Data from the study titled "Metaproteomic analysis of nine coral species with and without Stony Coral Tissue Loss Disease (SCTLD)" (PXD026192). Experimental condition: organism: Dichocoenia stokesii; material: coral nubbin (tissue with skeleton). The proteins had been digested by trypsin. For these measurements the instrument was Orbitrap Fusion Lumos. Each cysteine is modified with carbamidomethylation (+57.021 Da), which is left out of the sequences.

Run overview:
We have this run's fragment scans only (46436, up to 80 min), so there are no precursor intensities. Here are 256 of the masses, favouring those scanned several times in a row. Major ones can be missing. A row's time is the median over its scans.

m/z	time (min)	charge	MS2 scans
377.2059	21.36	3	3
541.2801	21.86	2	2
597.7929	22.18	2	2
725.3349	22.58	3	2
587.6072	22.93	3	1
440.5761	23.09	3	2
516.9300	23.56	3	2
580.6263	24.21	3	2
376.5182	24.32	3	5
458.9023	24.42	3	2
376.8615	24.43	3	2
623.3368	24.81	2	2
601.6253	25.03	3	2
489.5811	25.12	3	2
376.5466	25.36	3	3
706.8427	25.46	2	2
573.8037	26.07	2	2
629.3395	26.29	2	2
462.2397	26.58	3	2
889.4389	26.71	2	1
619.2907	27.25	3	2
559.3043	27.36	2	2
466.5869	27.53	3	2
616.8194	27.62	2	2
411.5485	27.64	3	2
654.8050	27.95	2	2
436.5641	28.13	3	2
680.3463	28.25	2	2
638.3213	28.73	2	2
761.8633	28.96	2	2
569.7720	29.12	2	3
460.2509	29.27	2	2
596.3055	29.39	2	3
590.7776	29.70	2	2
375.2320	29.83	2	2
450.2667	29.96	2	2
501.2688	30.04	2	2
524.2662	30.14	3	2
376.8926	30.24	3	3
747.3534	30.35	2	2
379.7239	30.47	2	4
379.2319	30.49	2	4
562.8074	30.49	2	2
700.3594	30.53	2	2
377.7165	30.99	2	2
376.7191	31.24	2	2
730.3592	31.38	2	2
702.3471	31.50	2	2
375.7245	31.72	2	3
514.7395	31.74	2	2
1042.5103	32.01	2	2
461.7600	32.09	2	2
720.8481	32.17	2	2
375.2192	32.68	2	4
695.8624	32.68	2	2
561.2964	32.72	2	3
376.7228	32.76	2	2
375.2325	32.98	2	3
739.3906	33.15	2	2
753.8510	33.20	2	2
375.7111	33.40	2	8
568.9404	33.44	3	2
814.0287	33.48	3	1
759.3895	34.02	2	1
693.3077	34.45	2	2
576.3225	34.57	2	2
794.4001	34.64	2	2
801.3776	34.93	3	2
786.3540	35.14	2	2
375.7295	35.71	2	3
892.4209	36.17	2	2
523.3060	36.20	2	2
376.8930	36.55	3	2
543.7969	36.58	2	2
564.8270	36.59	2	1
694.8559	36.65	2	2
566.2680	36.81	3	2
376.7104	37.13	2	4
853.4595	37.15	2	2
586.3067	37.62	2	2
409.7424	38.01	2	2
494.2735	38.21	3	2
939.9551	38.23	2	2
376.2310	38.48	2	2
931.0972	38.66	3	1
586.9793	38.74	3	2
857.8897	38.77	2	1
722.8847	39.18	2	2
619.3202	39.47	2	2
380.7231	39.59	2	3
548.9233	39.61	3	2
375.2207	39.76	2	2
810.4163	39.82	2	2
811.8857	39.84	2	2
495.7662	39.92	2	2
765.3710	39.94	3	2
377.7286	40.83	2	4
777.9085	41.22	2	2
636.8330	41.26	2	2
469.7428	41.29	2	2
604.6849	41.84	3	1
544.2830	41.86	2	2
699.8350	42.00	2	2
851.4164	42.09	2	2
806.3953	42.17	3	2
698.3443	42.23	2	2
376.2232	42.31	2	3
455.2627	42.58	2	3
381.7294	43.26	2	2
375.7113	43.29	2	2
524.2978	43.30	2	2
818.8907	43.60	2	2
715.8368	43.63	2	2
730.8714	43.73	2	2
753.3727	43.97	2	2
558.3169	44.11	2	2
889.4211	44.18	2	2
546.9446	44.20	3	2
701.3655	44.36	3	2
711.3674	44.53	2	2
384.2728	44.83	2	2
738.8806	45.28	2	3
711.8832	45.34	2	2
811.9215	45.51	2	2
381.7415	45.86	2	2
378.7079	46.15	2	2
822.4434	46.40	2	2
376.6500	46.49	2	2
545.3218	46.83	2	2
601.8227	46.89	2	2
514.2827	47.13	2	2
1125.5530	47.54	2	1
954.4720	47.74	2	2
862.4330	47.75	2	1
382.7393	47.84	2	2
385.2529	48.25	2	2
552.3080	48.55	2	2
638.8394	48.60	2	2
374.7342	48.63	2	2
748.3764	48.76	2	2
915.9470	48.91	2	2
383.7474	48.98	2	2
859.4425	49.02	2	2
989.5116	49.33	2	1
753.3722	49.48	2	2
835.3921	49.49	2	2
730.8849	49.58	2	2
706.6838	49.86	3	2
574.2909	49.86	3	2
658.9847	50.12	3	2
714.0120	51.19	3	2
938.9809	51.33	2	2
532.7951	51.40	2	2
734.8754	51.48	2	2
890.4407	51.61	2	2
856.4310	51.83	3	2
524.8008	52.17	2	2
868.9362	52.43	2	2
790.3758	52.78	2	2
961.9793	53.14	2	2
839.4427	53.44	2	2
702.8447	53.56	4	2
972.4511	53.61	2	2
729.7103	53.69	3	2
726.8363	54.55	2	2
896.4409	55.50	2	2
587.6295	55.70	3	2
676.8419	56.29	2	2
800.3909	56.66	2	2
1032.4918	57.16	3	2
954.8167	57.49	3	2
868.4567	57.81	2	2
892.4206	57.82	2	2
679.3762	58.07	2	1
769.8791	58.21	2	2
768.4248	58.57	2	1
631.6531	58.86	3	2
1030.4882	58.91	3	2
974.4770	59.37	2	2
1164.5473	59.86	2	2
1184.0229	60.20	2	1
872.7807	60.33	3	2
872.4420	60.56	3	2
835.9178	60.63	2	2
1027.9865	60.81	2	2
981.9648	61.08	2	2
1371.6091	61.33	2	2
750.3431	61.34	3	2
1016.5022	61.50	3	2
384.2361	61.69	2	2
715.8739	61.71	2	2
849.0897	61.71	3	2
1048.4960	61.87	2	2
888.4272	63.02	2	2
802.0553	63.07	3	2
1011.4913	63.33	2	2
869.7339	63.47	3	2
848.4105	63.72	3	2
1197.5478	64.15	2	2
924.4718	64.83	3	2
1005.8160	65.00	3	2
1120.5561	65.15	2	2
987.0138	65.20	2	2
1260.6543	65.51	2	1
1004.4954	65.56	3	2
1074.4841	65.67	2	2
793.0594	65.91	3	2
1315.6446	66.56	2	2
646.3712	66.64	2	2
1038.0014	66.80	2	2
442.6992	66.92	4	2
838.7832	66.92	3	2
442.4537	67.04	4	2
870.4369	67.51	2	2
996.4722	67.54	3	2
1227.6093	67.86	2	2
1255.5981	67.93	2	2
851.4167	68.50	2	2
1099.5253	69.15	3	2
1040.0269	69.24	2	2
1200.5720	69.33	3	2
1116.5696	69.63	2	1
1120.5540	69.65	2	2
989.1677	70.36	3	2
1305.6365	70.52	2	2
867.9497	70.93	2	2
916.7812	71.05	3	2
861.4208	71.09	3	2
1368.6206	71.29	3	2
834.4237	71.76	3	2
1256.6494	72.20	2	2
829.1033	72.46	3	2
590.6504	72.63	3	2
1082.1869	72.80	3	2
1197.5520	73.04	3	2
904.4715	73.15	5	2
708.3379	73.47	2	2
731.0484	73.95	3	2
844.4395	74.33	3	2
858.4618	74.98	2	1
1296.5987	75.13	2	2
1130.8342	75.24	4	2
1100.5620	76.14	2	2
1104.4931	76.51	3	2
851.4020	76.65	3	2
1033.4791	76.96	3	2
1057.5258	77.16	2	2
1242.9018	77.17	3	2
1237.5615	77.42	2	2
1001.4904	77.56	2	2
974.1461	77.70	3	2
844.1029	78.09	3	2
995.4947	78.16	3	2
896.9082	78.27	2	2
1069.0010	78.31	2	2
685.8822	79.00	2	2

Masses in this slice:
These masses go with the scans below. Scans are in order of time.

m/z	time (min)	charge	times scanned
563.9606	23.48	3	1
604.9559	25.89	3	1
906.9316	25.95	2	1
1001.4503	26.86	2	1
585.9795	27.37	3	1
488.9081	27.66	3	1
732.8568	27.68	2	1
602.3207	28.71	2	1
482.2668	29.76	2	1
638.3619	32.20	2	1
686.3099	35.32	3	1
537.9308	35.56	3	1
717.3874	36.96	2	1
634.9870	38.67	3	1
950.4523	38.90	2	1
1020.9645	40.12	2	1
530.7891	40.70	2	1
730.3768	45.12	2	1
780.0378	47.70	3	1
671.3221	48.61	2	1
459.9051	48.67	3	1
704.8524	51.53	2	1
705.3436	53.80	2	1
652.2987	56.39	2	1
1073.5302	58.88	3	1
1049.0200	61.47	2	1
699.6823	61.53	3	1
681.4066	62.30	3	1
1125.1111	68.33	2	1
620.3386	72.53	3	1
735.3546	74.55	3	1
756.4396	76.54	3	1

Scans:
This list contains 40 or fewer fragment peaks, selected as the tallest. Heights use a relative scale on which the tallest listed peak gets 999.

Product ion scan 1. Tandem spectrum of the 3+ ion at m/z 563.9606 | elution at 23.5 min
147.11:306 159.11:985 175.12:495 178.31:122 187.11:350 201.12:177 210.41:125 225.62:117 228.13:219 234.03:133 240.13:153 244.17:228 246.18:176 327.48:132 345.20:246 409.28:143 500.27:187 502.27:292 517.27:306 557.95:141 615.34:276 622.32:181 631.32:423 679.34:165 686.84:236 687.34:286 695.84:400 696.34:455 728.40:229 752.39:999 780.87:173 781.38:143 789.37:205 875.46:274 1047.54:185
Shortlist:
- SVIEEEKADSRAEVK (confidence 98%)
What each peak is:
* 752.39 = y13(2+)
* 159.11 = a2
* 696.34 = y12(2+) M+1
* 631.32 = y11(2+)
* 695.84 = y12(2+)
* 187.11 = b2
* 147.11 = y1
* 502.27 = y9(2+)
* 687.34 = y12-H2O(2+) M+1
* 875.46 = y8
* 345.20 = y6(2+)
* 686.84 = y12-H2O(2+)
* 622.32 = y11-H2O(2+)
* 246.18 = y2
* 557.95 = parent-H2O(3+)

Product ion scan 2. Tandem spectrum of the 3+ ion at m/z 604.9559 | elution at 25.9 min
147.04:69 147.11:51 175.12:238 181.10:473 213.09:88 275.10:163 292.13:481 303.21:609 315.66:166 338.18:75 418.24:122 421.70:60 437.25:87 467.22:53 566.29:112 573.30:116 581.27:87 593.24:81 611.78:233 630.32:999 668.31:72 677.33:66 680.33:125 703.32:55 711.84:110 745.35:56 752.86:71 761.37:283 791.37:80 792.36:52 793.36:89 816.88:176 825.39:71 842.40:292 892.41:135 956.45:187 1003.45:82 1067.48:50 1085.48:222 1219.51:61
Shortlist:
- YQVSIHENPDPDDKR (confidence 99%)
What each peak is:
* 630.32 = y5
* 303.21 = y2
* 292.13 = b2
* 842.40 = y7
* 761.37 = y13(2+)
* 175.12 = y1
* 611.78 = y10(2+)
* 1085.48 = y9
* 956.45 = y8
* 816.88 = y14-NH3(2+)
* 315.66 = y5(2+)
* 275.10 = b2-NH3
* 418.24 = y3
* 573.30 = b5-H2O
* 711.84 = y12(2+)
* 213.09 = PD internal
* 437.25 = VSIH internal
* 338.18 = SIH internal
* 668.31 = y11(2+)
* 752.86 = y13-NH3(2+)
* 825.39 = y14(2+)
* 421.70 = y7(2+)
* 745.35 = y6
* 703.32 = y12-NH3(2+)
* 467.22 = SIHE internal
* 1067.48 = y9-H2O

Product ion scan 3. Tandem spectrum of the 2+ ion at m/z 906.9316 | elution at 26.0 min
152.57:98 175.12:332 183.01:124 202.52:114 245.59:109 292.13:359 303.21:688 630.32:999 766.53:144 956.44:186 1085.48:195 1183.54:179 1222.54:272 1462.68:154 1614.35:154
The same neutral mass as scan 2, in a different charge state and at about the same time. The peaks in common include that scan's b2, y1, y2, y5, y8 and y9.
Shortlist:
- YQVSIHENPDPDDKR (confidence 99%)
What each peak is:
* 630.32 = y5
* 303.21 = y2
* 292.13 = b2
* 175.12 = y1
* 1222.54 = y10
* 1085.48 = y9
* 956.44 = y8
* 1183.54 = b10

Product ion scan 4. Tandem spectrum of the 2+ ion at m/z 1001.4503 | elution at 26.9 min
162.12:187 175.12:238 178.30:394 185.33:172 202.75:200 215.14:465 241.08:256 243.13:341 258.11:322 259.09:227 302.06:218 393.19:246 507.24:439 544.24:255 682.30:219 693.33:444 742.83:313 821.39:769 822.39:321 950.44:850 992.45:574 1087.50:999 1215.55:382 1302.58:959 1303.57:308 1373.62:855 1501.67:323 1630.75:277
Shortlist:
- ELEEQASQHEQSVNSMR (confidence 99%)
What each peak is:
* 1087.50 = y9
* 1302.58 = y11
* 1373.62 = y12
* 950.44 = y8
* 821.39 = y7
* 992.45 = parent-H2O(2+)
* 215.14 = a2
* 693.33 = y6
* 507.24 = y4
* 1215.55 = y10
* 243.13 = b2
* 1501.67 = y13
* 258.11 = EQ internal
* 742.83 = y13-NH3(2+)
* 1630.75 = y14
* 544.24 = y9(2+)
* 393.19 = y3
* 175.12 = y1
* 682.30 = b6-H2O

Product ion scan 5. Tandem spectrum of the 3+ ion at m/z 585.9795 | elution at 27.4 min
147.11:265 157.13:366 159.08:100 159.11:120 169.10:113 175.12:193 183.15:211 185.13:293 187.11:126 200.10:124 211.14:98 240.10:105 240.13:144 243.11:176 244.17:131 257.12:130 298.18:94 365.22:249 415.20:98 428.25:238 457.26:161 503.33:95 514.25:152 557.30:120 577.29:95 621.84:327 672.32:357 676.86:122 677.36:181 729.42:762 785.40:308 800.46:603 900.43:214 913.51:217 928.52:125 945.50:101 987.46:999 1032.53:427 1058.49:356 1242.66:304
Shortlist:
- VSAQQPISTDPETVRK (confidence 90%)
What each peak is:
* 729.42 = y6
* 1032.53 = y9
* 621.84 = y11(2+)
* 785.40 = y14(2+)
* 1242.66 = y11
* 147.11 = y1
* 365.22 = y6(2+)
* 183.15 = PI-CO internal
* 677.36 = y12-NH3(2+)
* 514.25 = b5
* 240.13 = b3-H2O
* 257.12 = QQ internal
* 187.11 = b2
* 200.10 = AQ internal
* 676.86 = y12-H2O(2+)
* 159.11 = a2
* 169.10 = b2-H2O
* 945.50 = y8
* 159.08 = SA internal
* 211.14 = PI internal
* 503.33 = y4
* 298.18 = PIS internal

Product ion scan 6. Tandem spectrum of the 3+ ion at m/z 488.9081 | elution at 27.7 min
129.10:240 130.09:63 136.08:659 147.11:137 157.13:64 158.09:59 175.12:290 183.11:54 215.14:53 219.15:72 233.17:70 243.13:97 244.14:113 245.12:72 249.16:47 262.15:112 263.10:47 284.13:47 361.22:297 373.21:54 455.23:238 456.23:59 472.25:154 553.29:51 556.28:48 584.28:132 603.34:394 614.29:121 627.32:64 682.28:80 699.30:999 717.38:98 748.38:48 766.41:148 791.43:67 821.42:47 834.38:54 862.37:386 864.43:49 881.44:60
Shortlist:
- RSPNEDYIEVSR (confidence 99%)
What each peak is:
* 699.30 = b6
* 136.08 = Imm-Y
* 603.34 = y5
* 862.37 = b7
* 361.22 = y3
* 175.12 = y1
* 455.23 = b4
* 472.25 = y4-H2O
* 766.41 = y6
* 584.28 = b5
* 244.14 = b2
* 262.15 = y2
* 243.13 = IE internal
* 682.28 = b6-NH3
* 245.12 = y2-NH3
* 881.44 = y7
* 158.09 = y1-NH3
* 834.38 = a7
* 215.14 = IE-CO internal
* 556.28 = a5
* 284.13 = b5-NH3(2+)

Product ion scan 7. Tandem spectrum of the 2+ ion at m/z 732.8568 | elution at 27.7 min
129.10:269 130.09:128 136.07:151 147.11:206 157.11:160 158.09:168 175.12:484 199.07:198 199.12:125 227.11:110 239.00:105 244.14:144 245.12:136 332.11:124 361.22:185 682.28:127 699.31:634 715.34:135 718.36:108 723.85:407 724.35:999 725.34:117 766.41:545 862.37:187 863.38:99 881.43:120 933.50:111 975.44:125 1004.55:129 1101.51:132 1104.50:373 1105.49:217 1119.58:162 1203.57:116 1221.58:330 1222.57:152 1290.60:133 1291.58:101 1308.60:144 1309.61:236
The same neutral mass as scan 6, at another charge and at about the same time. Shared peaks include scan 6's b2, b6, b7, y1, y3, y6 and y7.
Shortlist:
- RSPNEDYIEVSR (confidence 99%)
What each peak is:
* 724.35 = parent-NH3(2+)
* 699.31 = b6
* 766.41 = y6
* 175.12 = y1
* 723.85 = parent-H2O(2+)
* 1104.50 = b9
* 1221.58 = y10
* 862.37 = b7
* 361.22 = y3
* 158.09 = y1-NH3
* 157.11 = y1-H2O
* 136.07 = Imm-Y
* 244.14 = b2
* 1308.60 = y11
* 245.12 = y2-NH3
* 1290.60 = b11
* 682.28 = b6-NH3
* 975.44 = b8
* 881.43 = y7
* 1203.57 = b10
* 227.11 = b2-NH3
* 1291.58 = y11-NH3

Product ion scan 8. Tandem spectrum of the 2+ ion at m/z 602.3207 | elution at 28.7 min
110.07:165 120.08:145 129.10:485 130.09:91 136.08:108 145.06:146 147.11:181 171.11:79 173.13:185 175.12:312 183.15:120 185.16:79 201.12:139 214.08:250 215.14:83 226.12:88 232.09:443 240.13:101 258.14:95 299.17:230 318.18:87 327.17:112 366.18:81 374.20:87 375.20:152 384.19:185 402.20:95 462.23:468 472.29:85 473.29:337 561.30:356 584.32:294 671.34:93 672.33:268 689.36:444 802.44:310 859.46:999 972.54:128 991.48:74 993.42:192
Shortlist:
- SGSLGIQVSGGNK (confidence 99%)
What each peak is:
* 859.46 = y9
* 129.10 = y1-H2O
* 462.23 = y5
* 689.36 = y7
* 232.09 = b3
* 561.30 = y6
* 802.44 = y8
* 672.33 = y7-NH3
* 214.08 = b3-H2O
* 299.17 = GIQ internal
* 173.13 = SL-CO internal
* 384.19 = b5-H2O
* 147.11 = y1
* 375.20 = y4
* 145.06 = b2
* 201.12 = SL internal
* 972.54 = y10
* 327.17 = b4-H2O
* 240.13 = GSL-H2O internal
* 402.20 = b5
* 258.14 = GSL internal
* 671.34 = y7-H2O
* 130.09 = y1-NH3
* 374.20 = a5
* 318.18 = y3
* 171.11 = LG internal

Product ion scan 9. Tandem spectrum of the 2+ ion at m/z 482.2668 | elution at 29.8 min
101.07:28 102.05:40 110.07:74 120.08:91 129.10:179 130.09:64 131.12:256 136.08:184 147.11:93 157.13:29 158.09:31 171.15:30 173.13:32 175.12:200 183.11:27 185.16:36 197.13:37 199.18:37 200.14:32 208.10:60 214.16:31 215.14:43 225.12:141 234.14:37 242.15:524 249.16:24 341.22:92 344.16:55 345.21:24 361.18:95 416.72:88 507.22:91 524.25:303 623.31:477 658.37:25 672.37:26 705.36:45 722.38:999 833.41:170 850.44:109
Shortlist:
- LGAVFNSQK (confidence 65%)
What each peak is:
* 722.38 = y6
* 242.15 = b3
* 623.31 = y5
* 129.10 = y1-H2O
* 833.41 = y8-NH3
* 850.44 = y8
* 147.11 = y1
* 341.22 = b4
* 120.08 = Imm-F
* 416.72 = y8-H2O(2+)
* 130.09 = y1-NH3
* 705.36 = y6-NH3
* 214.16 = a3
* 101.07 = Imm-Q

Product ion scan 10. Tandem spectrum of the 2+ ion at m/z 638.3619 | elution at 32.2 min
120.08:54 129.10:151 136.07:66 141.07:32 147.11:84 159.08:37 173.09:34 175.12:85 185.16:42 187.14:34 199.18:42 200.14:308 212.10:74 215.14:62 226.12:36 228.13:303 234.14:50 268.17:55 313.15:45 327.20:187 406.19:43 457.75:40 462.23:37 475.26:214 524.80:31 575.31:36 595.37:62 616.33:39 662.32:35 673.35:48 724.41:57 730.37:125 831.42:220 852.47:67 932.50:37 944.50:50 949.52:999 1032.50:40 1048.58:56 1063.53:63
Shortlist:
- NLVPQEAHVLR (confidence 99%)
What each peak is:
* 949.52 = y8
* 200.14 = a2
* 228.13 = b2
* 475.26 = y8(2+)
* 327.20 = b3
* 175.12 = y1
* 852.47 = y7
* 595.37 = y5
* 724.41 = y6
* 1048.58 = y9
* 932.50 = y8-NH3
* 226.12 = PQ internal
* 662.32 = PQEAHV internal
* 524.80 = y9(2+)

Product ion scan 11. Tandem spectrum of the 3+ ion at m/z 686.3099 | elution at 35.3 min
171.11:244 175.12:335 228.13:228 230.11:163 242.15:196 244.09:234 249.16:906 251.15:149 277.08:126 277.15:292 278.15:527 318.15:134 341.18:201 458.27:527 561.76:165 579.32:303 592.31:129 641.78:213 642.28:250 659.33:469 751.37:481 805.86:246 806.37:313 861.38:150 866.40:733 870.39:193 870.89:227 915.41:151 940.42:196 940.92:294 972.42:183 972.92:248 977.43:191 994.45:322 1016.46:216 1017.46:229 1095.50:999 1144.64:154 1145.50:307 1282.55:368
Shortlist:
- LGM(ox)ESAGIHETCYNSIMK (confidence 99%)
What each peak is:
* 278.15 = y2
* 1282.55 = y10
* 806.37 = y14(2+) M+1
* 1145.50 = y9
* 940.92 = y17-CH4SO(2+) M+1
* 642.28 = y10(2+) M+1
* 972.92 = y17(2+) M+1
* 805.86 = y14(2+)
* 171.11 = b2
* 1017.46 = y8 M+1
* 870.89 = y15(2+) M+1
* 1016.46 = y8
* 641.78 = y10(2+)
* 940.42 = y17-CH4SO(2+)
* 242.15 = AGI internal
* 870.39 = y15(2+)
* 972.42 = y17(2+)
* 915.41 = y7
* 861.38 = y15-H2O(2+)
* 318.15 = b3
* 592.31 = y5

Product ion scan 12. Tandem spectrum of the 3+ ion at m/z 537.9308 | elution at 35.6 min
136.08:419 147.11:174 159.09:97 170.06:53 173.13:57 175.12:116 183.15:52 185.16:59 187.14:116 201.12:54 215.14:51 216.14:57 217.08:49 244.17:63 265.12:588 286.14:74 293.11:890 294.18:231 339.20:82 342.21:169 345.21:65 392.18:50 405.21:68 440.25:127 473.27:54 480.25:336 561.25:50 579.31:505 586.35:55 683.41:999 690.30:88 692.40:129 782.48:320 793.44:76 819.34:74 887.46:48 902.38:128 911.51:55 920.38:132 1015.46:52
Shortlist:
- TKSEEEDTIVGEFK (confidence 99%)
What each peak is:
* 579.31 = y5
* 480.25 = y4
* 294.18 = y2
* 147.11 = y1
* 920.38 = b8
* 692.40 = y6
* 902.38 = b8-H2O
* 793.44 = y7
* 286.14 = VGE internal
* 819.34 = b7
* 405.21 = y3-H2O
* 1015.46 = b9-H2O

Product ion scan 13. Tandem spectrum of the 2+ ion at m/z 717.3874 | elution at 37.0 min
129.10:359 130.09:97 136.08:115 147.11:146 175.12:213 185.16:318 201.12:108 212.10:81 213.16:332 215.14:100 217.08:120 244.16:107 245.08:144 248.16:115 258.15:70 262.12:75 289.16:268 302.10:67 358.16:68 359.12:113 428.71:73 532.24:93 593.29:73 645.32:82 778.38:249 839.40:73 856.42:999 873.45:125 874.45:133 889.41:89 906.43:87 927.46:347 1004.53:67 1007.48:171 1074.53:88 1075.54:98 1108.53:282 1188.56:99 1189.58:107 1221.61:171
Shortlist:
- VLLTTQGQDMVTK (confidence 99%)
What each peak is:
* 129.10 = y1-H2O
* 213.16 = b2
* 185.16 = a2
* 1108.53 = y10
* 778.38 = y7
* 1007.48 = y9
* 1221.61 = y11
* 147.11 = y1
* 248.16 = y2
* 130.09 = y1-NH3
* 889.41 = y8-NH3
* 906.43 = y8
* 593.29 = y5

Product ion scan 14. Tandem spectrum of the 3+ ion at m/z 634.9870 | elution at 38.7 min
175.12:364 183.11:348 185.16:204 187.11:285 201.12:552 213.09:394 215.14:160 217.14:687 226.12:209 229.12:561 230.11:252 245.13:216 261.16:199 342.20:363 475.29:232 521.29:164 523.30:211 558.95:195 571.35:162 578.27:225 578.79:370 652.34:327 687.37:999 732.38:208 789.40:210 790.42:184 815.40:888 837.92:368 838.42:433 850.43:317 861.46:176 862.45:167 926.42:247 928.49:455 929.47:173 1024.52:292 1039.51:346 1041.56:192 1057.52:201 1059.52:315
Shortlist:
- LDPNLEKNEYPDLSGAK (confidence 90%)
What each peak is:
* 687.37 = y7
* 229.12 = b2
* 201.12 = a2
* 838.42 = y15(2+) M+1
* 837.92 = y15(2+)
* 850.43 = y8
* 475.29 = y5
* 789.40 = y14(2+)
* 558.95 = y15(3+)

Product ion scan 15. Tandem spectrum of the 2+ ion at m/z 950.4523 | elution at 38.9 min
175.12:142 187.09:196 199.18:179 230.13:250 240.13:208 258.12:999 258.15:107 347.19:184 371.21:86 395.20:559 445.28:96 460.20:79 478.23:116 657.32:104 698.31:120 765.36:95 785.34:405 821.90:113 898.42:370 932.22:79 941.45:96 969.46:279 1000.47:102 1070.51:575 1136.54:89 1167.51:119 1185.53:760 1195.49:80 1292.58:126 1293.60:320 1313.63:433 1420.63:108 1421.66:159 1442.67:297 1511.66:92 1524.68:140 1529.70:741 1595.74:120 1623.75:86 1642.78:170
Shortlist:
- AWISEKDTALSTSDYGR (confidence 90%)
What each peak is:
* 258.12 = b2
* 1185.53 = y11
* 1529.70 = y14
* 1070.51 = y10
* 395.20 = y3
* 1313.63 = y12
* 785.34 = y7
* 898.42 = y8
* 1442.67 = y13
* 969.46 = y9
* 230.13 = a2
* 1642.78 = y15
* 175.12 = y1
* 698.31 = y6
* 821.90 = y15(2+)
* 657.32 = y12(2+)
* 941.45 = parent-H2O(2+)
* 765.36 = y14(2+)
* 371.21 = b3
* 460.20 = SEKD internal

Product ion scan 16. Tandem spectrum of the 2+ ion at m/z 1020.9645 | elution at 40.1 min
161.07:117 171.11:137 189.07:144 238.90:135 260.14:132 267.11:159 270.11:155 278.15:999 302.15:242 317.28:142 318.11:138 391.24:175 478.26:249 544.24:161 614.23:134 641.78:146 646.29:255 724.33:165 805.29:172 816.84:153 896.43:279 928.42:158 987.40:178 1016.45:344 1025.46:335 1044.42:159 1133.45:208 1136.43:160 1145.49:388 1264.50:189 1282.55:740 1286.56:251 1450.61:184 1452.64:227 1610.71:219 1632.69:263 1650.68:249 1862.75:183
Relative to scan 11, the neutral mass is about 15.99 Da lighter. The peaks in common include scan 11's b2, y2, y8, y9, y10 and y10(2+). Shifted by that mass: scan 11's b3 to 302.15.
Shortlist:
- LGMESAGIHETCYNSIMK (confidence 99%)
What each peak is:
* 278.15 = y2
* 1282.55 = y10
* 1145.49 = y9
* 1016.45 = y8
* 1025.46 = b10
* 896.43 = b9
* 1632.69 = b15-H2O
* 646.29 = b7
* 1286.56 = b12
* 1650.68 = b15
* 478.26 = y4
* 302.15 = b3
* 1452.64 = y12
* 1610.71 = y14
* 391.24 = y3
* 267.11 = HE internal
* 816.84 = b15-H2O(2+)
* 641.78 = y10(2+)
* 189.07 = GM internal
* 318.11 = GME internal
* 171.11 = b2
* 260.14 = y2-H2O
* 161.07 = GM-CO internal

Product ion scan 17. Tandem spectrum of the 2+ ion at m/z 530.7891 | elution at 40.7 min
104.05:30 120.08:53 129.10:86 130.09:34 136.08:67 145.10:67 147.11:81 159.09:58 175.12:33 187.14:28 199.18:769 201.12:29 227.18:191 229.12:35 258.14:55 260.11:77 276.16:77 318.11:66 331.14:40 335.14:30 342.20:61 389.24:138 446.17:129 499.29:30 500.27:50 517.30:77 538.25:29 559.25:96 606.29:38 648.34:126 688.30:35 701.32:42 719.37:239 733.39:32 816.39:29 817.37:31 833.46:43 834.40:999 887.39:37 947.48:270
Shortlist:
- LLDAMQLEK (confidence 99%)
What each peak is:
* 834.40 = y7
* 199.18 = a2
* 947.48 = y8
* 719.37 = y6
* 227.18 = b2
* 389.24 = y3
* 446.17 = DAMQ internal
* 648.34 = y5
* 129.10 = y1-H2O
* 147.11 = y1
* 276.16 = y2
* 517.30 = y4
* 260.11 = MQ internal
* 318.11 = DAM internal
* 342.20 = b3
* 258.14 = y2-H2O
* 500.27 = y4-NH3
* 331.14 = AMQ internal
* 229.12 = LD internal
* 130.09 = y1-NH3
* 817.37 = y7-NH3
* 499.29 = y4-H2O
* 104.05 = Imm-M
* 201.12 = LD-CO internal
* 816.39 = y7-H2O

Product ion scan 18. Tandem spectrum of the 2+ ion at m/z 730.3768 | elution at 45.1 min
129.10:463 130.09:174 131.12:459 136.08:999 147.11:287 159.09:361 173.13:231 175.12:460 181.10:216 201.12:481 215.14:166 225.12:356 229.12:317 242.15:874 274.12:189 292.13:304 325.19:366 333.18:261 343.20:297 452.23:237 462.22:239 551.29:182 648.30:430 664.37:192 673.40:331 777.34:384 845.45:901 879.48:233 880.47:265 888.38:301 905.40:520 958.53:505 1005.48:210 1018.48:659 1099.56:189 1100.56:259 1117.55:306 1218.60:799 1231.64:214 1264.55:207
Shortlist:
- VESWIGDKEGIAR (confidence 80%)
What each peak is:
* 845.45 = y8
* 242.15 = GIA internal
* 958.53 = y9
* 201.12 = a2
* 175.12 = y1
* 159.09 = Imm-W
* 673.40 = y6
* 229.12 = b2
* 1231.64 = y11

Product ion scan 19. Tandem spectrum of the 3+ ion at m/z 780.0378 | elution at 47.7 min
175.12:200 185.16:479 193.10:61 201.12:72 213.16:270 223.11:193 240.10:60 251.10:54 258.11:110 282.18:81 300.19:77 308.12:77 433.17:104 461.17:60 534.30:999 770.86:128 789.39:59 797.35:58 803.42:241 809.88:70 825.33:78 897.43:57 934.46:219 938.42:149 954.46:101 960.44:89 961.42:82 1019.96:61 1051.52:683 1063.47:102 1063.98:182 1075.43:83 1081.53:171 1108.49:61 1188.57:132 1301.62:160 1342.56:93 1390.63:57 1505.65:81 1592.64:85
Shortlist:
- VLSYGAELDSDHPGFTDPVYR (confidence 99%)
What each peak is:
* 534.30 = y4
* 1051.52 = y9
* 185.16 = a2
* 213.16 = b2
* 175.12 = y1
* 223.11 = SY-CO internal
* 1063.98 = y19(2+) M+1
* 938.42 = y17(2+)
* 1188.57 = y10
* 258.11 = GAE internal
* 1063.47 = y19(2+)
* 954.46 = y8
* 1505.65 = y13
* 282.18 = b3-H2O
* 300.19 = b3
* 308.12 = SYG internal
* 201.12 = LS internal
* 809.88 = y14(2+)
* 1019.96 = y18(2+)
* 240.10 = GAE-H2O internal
* 897.43 = y7
* 1390.63 = y12
* 251.10 = SY internal

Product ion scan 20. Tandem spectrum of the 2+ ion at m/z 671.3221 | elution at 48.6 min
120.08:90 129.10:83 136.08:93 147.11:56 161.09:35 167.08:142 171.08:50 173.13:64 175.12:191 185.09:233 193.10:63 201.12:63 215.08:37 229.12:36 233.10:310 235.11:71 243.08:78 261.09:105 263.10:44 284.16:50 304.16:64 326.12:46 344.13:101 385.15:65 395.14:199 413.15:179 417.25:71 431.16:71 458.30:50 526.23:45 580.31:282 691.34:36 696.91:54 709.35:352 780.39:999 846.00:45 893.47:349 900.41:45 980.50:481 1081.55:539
Shortlist:
- EMTSLAEYIER (confidence 99%)
What each peak is:
* 780.39 = y6
* 1081.55 = y9
* 980.50 = y8
* 709.35 = y5
* 893.47 = y7
* 233.10 = a2
* 580.31 = y4
* 175.12 = y1
* 261.09 = b2
* 344.13 = b3-H2O
* 136.08 = Imm-Y
* 243.08 = b2-H2O
* 417.25 = y3
* 431.16 = b4-H2O
* 304.16 = y2
* 173.13 = SL-CO internal
* 201.12 = SL internal
* 691.34 = y5-H2O

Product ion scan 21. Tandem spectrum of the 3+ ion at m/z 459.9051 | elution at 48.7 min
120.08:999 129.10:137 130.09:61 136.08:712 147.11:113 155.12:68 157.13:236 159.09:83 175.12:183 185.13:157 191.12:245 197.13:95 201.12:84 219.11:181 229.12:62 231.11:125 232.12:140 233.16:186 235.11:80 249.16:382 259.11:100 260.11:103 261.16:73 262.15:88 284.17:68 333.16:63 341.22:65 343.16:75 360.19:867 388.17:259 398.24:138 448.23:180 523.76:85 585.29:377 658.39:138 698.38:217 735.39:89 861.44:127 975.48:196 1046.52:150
Shortlist:
- IAFANYLHWSR (confidence 99%)
What each peak is:
* 120.08 = Imm-F
* 136.08 = Imm-Y
* 585.29 = y4
* 191.12 = AF-CO internal
* 157.13 = a2
* 698.38 = y5
* 975.48 = y7
* 175.12 = y1
* 219.11 = AF internal
* 448.23 = y3
* 185.13 = b2
* 1046.52 = y8
* 861.44 = y6
* 262.15 = y2
* 523.76 = y8(2+)
* 159.09 = Imm-W
* 333.16 = FAN internal

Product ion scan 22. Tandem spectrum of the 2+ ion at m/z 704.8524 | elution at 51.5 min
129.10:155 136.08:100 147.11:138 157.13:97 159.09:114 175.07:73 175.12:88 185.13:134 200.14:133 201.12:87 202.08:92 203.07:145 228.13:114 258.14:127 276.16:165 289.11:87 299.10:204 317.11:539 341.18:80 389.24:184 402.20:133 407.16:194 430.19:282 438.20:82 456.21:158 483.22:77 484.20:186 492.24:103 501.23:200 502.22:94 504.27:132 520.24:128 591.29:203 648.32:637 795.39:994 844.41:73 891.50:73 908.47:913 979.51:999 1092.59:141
Shortlist:
- DSNLALFGSDIEK (confidence 75%)
- DSNLALFGSDLEK (confidence 20%)
The I/L forms fit the peaks equally well.
What each peak is (first sequence):
* 979.51 = y9
* 795.39 = y7
* 908.47 = y8
* 648.32 = y6
* 317.11 = b3
* 430.19 = b4
* 299.10 = b3-H2O
* 501.23 = b5
* 407.16 = FGSD internal
* 484.20 = b5-NH3
* 389.24 = y3
* 276.16 = y2
* 129.10 = y1-H2O
* 203.07 = b2
* 1092.59 = y10
* 147.11 = y1
* 185.13 = LA internal
* 200.14 = NL-CO internal
* 402.20 = a4
* 504.27 = y4
* 258.14 = y2-H2O
* 228.13 = NL internal
* 157.13 = LA-CO internal
* 202.08 = SN internal
* 289.11 = a3
* 483.22 = b5-H2O
* 175.07 = a2

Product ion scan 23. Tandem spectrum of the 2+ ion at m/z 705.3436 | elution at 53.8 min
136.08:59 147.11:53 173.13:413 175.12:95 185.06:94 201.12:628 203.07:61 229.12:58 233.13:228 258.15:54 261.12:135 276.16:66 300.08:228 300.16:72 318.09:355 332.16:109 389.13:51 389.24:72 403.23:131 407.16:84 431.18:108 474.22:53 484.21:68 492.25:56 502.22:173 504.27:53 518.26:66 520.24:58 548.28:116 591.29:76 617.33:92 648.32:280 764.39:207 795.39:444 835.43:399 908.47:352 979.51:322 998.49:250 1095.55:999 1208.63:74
Shortlist:
- DSN(deam)LALFGSDIEK (confidence 50%)
- DSN(deam)LALFGSDLEK (confidence 50%)
The I/L forms fit the peaks equally well.
What each peak is (first sequence):
* 795.39 = y7
* 318.09 = b3
* 908.47 = y8
* 979.51 = y9
* 648.32 = y6
* 300.08 = b3-H2O
* 502.22 = b5
* 431.18 = b4
* 185.06 = b2-H2O
* 407.16 = FGSD internal
* 300.16 = N(deam)LA internal
* 389.24 = y3
* 484.21 = b5-H2O
* 276.16 = y2
* 203.07 = b2
* 258.15 = y2-H2O
* 504.27 = y4
* 474.22 = a5
* 147.11 = y1

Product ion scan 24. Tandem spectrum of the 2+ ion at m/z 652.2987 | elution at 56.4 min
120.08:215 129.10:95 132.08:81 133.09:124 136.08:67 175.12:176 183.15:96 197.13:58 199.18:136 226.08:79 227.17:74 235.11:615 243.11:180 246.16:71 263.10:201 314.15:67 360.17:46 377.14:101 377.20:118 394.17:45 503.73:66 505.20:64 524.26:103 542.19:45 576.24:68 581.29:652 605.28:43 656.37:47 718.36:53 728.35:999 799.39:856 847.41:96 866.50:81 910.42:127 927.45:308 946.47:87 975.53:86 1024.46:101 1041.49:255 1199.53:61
Shortlist:
- DFNQAFGFMAR (confidence 99%)
What each peak is:
* 728.35 = y6
* 799.39 = y7
* 581.29 = y5
* 235.11 = a2
* 927.45 = y8
* 1041.49 = y9
* 120.08 = Imm-F
* 263.10 = b2
* 243.11 = NQ internal
* 175.12 = y1
* 910.42 = y8-NH3
* 377.20 = y3
* 524.26 = y4
* 377.14 = b3
* 1024.46 = y9-NH3
* 246.16 = y2
* 576.24 = b5
* 314.15 = NQA internal
* 505.20 = b4
* 360.17 = y3-NH3

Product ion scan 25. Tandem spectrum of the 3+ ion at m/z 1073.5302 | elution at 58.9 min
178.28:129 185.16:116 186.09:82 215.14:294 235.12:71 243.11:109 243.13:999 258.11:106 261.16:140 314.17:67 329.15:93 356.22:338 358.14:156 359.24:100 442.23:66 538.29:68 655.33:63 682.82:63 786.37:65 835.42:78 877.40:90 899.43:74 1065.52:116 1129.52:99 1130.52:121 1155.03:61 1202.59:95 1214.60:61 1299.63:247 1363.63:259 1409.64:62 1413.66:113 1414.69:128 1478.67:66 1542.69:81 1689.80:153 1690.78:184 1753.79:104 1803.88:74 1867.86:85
Shortlist:
- LELVNQDVQEALIFENPHTEYTM(ox)EALR (confidence 90%)
What each peak is:
* 243.13 = b2
* 356.22 = b3
* 215.14 = a2
* 1363.63 = y11
* 358.14 = NQD internal
* 1689.80 = y14-CH4SO
* 261.16 = IF internal
* 1130.52 = y9 M+1
* 243.11 = NQ internal
* 258.11 = QE internal
* 1753.79 = y14
* 359.24 = y3
* 1129.52 = y9
* 1202.59 = y10-CH4SO
* 329.15 = QEA internal
* 877.40 = y14(2+)
* 899.43 = y7
* 235.12 = PH internal
* 314.17 = EAL internal
* 442.23 = QEAL internal

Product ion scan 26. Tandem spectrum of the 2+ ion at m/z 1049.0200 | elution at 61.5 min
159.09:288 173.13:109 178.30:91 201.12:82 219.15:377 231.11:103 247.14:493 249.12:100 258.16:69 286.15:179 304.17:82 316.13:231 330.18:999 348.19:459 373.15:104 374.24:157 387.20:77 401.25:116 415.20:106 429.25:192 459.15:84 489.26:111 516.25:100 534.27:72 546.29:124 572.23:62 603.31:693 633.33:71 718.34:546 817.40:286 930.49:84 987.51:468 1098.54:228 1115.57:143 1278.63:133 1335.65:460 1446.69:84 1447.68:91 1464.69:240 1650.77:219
Shortlist:
- VFTVWEGYQGLVDGGDNIK (confidence 99%)
What each peak is:
* 330.18 = b3-H2O
* 603.31 = y6
* 718.34 = y7
* 247.14 = b2
* 987.51 = y10
* 1335.65 = y13
* 348.19 = b3
* 219.15 = a2
* 159.09 = Imm-W
* 817.40 = y8
* 1464.69 = y14
* 316.13 = WE internal
* 1098.54 = y11-NH3
* 1650.77 = y15
* 429.25 = b4-H2O
* 286.15 = VW internal
* 374.24 = y3
* 1115.57 = y11
* 1278.63 = y12
* 546.29 = y5
* 489.26 = y4
* 173.13 = TV-CO internal
* 415.20 = VWE internal
* 373.15 = WEG internal
* 231.11 = FT-H2O internal
* 249.12 = FT internal
* 1447.68 = y14-H2O M+1
* 1446.69 = y14-H2O
* 930.49 = y9
* 201.12 = TV internal
* 387.20 = TVW internal
* 534.27 = FTVW internal
* 633.33 = b5
* 258.16 = VW-CO internal

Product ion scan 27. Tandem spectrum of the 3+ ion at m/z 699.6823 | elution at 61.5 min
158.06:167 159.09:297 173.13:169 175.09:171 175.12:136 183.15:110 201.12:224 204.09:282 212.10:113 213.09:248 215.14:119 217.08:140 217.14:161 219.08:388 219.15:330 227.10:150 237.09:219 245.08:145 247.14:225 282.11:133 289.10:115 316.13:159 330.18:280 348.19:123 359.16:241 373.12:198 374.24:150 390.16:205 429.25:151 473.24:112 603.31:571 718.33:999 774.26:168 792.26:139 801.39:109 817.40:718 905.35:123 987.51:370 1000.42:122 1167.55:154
The same neutral mass as scan 26, at another charge and at about the same time. Shared peaks include scan 26's b2, b3, y3, y6, y7, y8 and y10.
Shortlist:
- VFTVWEGYQGLVDGGDNIK (confidence 90%)
What each peak is:
* 718.33 = y7
* 817.40 = y8
* 603.31 = y6
* 987.51 = y10
* 219.15 = a2
* 159.09 = Imm-W
* 330.18 = b3-H2O
* 247.14 = b2
* 201.12 = TV internal
* 173.13 = TV-CO internal
* 316.13 = WE internal
* 1167.55 = b10
* 429.25 = b4-H2O
* 374.24 = y3
* 348.19 = b3
* 801.39 = b7-H2O

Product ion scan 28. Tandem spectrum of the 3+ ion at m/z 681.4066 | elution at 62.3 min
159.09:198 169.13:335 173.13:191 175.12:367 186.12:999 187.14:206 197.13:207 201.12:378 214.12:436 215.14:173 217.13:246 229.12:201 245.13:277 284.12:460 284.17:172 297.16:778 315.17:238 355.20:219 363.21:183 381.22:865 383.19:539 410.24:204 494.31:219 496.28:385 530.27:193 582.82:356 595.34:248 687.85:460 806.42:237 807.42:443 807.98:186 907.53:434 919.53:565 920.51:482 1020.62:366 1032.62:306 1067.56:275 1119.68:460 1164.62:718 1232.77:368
Shortlist:
- NVTIPGEVIVLNSIVLPHK (confidence 99%)
What each peak is:
* 186.12 = a2
* 381.22 = y3
* 297.16 = b3-H2O
* 383.19 = PGEV internal
* 284.12 = PGE internal
* 1119.68 = y10
* 214.12 = b2
* 907.53 = y8
* 496.28 = PGEVI internal
* 1232.77 = y11
* 1020.62 = y9
* 595.34 = PGEVIV internal
* 315.17 = b3
* 494.31 = y4
* 410.24 = b4-H2O
* 807.98 = y15(2+)
* 363.21 = y3-H2O
* 284.17 = y2

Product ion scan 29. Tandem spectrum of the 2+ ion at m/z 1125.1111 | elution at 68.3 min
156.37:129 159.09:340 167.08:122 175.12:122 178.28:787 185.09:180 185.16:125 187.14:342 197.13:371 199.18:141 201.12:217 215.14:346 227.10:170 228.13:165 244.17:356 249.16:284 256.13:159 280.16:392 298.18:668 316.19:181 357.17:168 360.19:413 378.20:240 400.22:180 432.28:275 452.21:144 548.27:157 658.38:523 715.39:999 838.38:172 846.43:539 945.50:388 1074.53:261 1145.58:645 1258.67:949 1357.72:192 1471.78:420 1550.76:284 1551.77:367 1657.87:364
Shortlist:
- LTTLYSVNVLAEVMGPESVVK (confidence 99%)
What each peak is:
* 715.39 = y7
* 1258.67 = y12
* 298.18 = b3-H2O
* 1145.58 = y11
* 846.43 = y8
* 658.38 = y6
* 1471.78 = y14
* 360.19 = TLY-H2O internal
* 945.50 = y9
* 197.13 = b2-H2O
* 1657.87 = y16
* 215.14 = b2
* 187.14 = a2
* 432.28 = y4
* 1074.53 = y10
* 378.20 = TLY internal
* 1357.72 = y13
* 316.19 = b3
* 227.10 = PE internal

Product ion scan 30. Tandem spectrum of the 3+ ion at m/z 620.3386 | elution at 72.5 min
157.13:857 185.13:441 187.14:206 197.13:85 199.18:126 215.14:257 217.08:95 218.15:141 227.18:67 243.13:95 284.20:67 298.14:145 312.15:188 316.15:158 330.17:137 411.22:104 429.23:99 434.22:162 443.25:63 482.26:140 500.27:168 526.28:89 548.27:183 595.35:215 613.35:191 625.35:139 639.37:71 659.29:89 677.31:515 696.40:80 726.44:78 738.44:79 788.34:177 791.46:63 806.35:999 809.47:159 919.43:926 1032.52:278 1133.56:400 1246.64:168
Shortlist: unknown

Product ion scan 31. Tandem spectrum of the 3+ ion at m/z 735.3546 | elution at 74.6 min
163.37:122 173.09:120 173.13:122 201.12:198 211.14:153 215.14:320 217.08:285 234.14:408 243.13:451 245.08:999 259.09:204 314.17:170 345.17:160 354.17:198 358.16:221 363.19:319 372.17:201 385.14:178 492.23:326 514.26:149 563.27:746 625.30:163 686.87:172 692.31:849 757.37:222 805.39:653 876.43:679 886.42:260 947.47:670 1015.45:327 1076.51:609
Shortlist:
- DELQSALEEIEAALEAEESK (confidence 99%)
What each peak is:
* 245.08 = b2
* 692.31 = y6
* 563.27 = y5
* 876.43 = y8
* 947.47 = y9
* 805.39 = y7
* 1076.51 = y10
* 243.13 = EL internal
* 234.14 = y2
* 1015.45 = b9
* 492.23 = y4
* 215.14 = EL-CO internal
* 363.19 = y3
* 217.08 = a2
* 886.42 = b8
* 757.37 = b7
* 358.16 = b3
* 259.09 = EE internal
* 372.17 = LEE internal
* 354.17 = LEE-H2O internal
* 314.17 = ALE internal
* 345.17 = y3-H2O
* 173.09 = y3-H2O(2+)

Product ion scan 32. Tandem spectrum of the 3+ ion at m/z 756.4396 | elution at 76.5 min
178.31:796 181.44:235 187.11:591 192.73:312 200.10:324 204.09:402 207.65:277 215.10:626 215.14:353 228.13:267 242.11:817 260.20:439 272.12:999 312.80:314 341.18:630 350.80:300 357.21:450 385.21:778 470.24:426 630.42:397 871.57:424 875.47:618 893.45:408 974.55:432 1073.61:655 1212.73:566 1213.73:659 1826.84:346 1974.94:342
Shortlist:
- N(deam)VGLIAGGTGITPMLQIISAVIK (confidence 85%)
What each peak is:
* 272.12 = b3
* 385.21 = b4
* 1213.73 = y11 M+1
* 215.10 = b2
* 187.11 = a2
* 1212.73 = y11
* 357.21 = a4
* 260.20 = y2
* 871.57 = y8
* 630.42 = y6

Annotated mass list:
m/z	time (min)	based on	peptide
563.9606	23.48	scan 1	SVIEEEKADSRAEVK
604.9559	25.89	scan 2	YQVSIHENPDPDDKR
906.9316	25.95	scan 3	YQVSIHENPDPDDKR
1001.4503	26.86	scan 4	ELEEQASQHEQSVNSMR
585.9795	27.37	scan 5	VSAQQPISTDPETVRK
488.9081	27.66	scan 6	RSPNEDYIEVSR
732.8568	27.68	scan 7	RSPNEDYIEVSR
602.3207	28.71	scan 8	SGSLGIQVSGGNK
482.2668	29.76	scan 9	LGAVFNSQK (uncertain)
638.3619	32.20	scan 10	NLVPQEAHVLR
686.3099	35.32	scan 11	LGM(ox)ESAGIHETCYNSIMK
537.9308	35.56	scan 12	TKSEEEDTIVGEFK
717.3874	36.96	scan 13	VLLTTQGQDMVTK
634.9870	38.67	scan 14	LDPNLEKNEYPDLSGAK
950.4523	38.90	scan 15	AWISEKDTALSTSDYGR
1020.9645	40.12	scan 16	LGMESAGIHETCYNSIMK
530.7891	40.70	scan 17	LLDAMQLEK
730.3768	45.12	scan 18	VESWIGDKEGIAR (uncertain)
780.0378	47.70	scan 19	VLSYGAELDSDHPGFTDPVYR
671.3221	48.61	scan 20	EMTSLAEYIER
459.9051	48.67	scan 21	IAFANYLHWSR
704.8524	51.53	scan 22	DSNLALFGSDIEK (I or L uncertain)
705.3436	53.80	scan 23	DSN(deam)LALFGSDIEK (I or L uncertain)
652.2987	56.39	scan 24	DFNQAFGFMAR
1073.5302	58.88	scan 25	LELVNQDVQEALIFENPHTEYTM(ox)EALR
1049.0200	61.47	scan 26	VFTVWEGYQGLVDGGDNIK
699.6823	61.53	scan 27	VFTVWEGYQGLVDGGDNIK
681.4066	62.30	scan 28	NVTIPGEVIVLNSIVLPHK
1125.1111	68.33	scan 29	LTTLYSVNVLAEVMGPESVVK
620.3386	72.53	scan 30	unknown
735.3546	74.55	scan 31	DELQSALEEIEAALEAEESK
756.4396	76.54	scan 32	N(deam)VGLIAGGTGITPMLQIISAVIK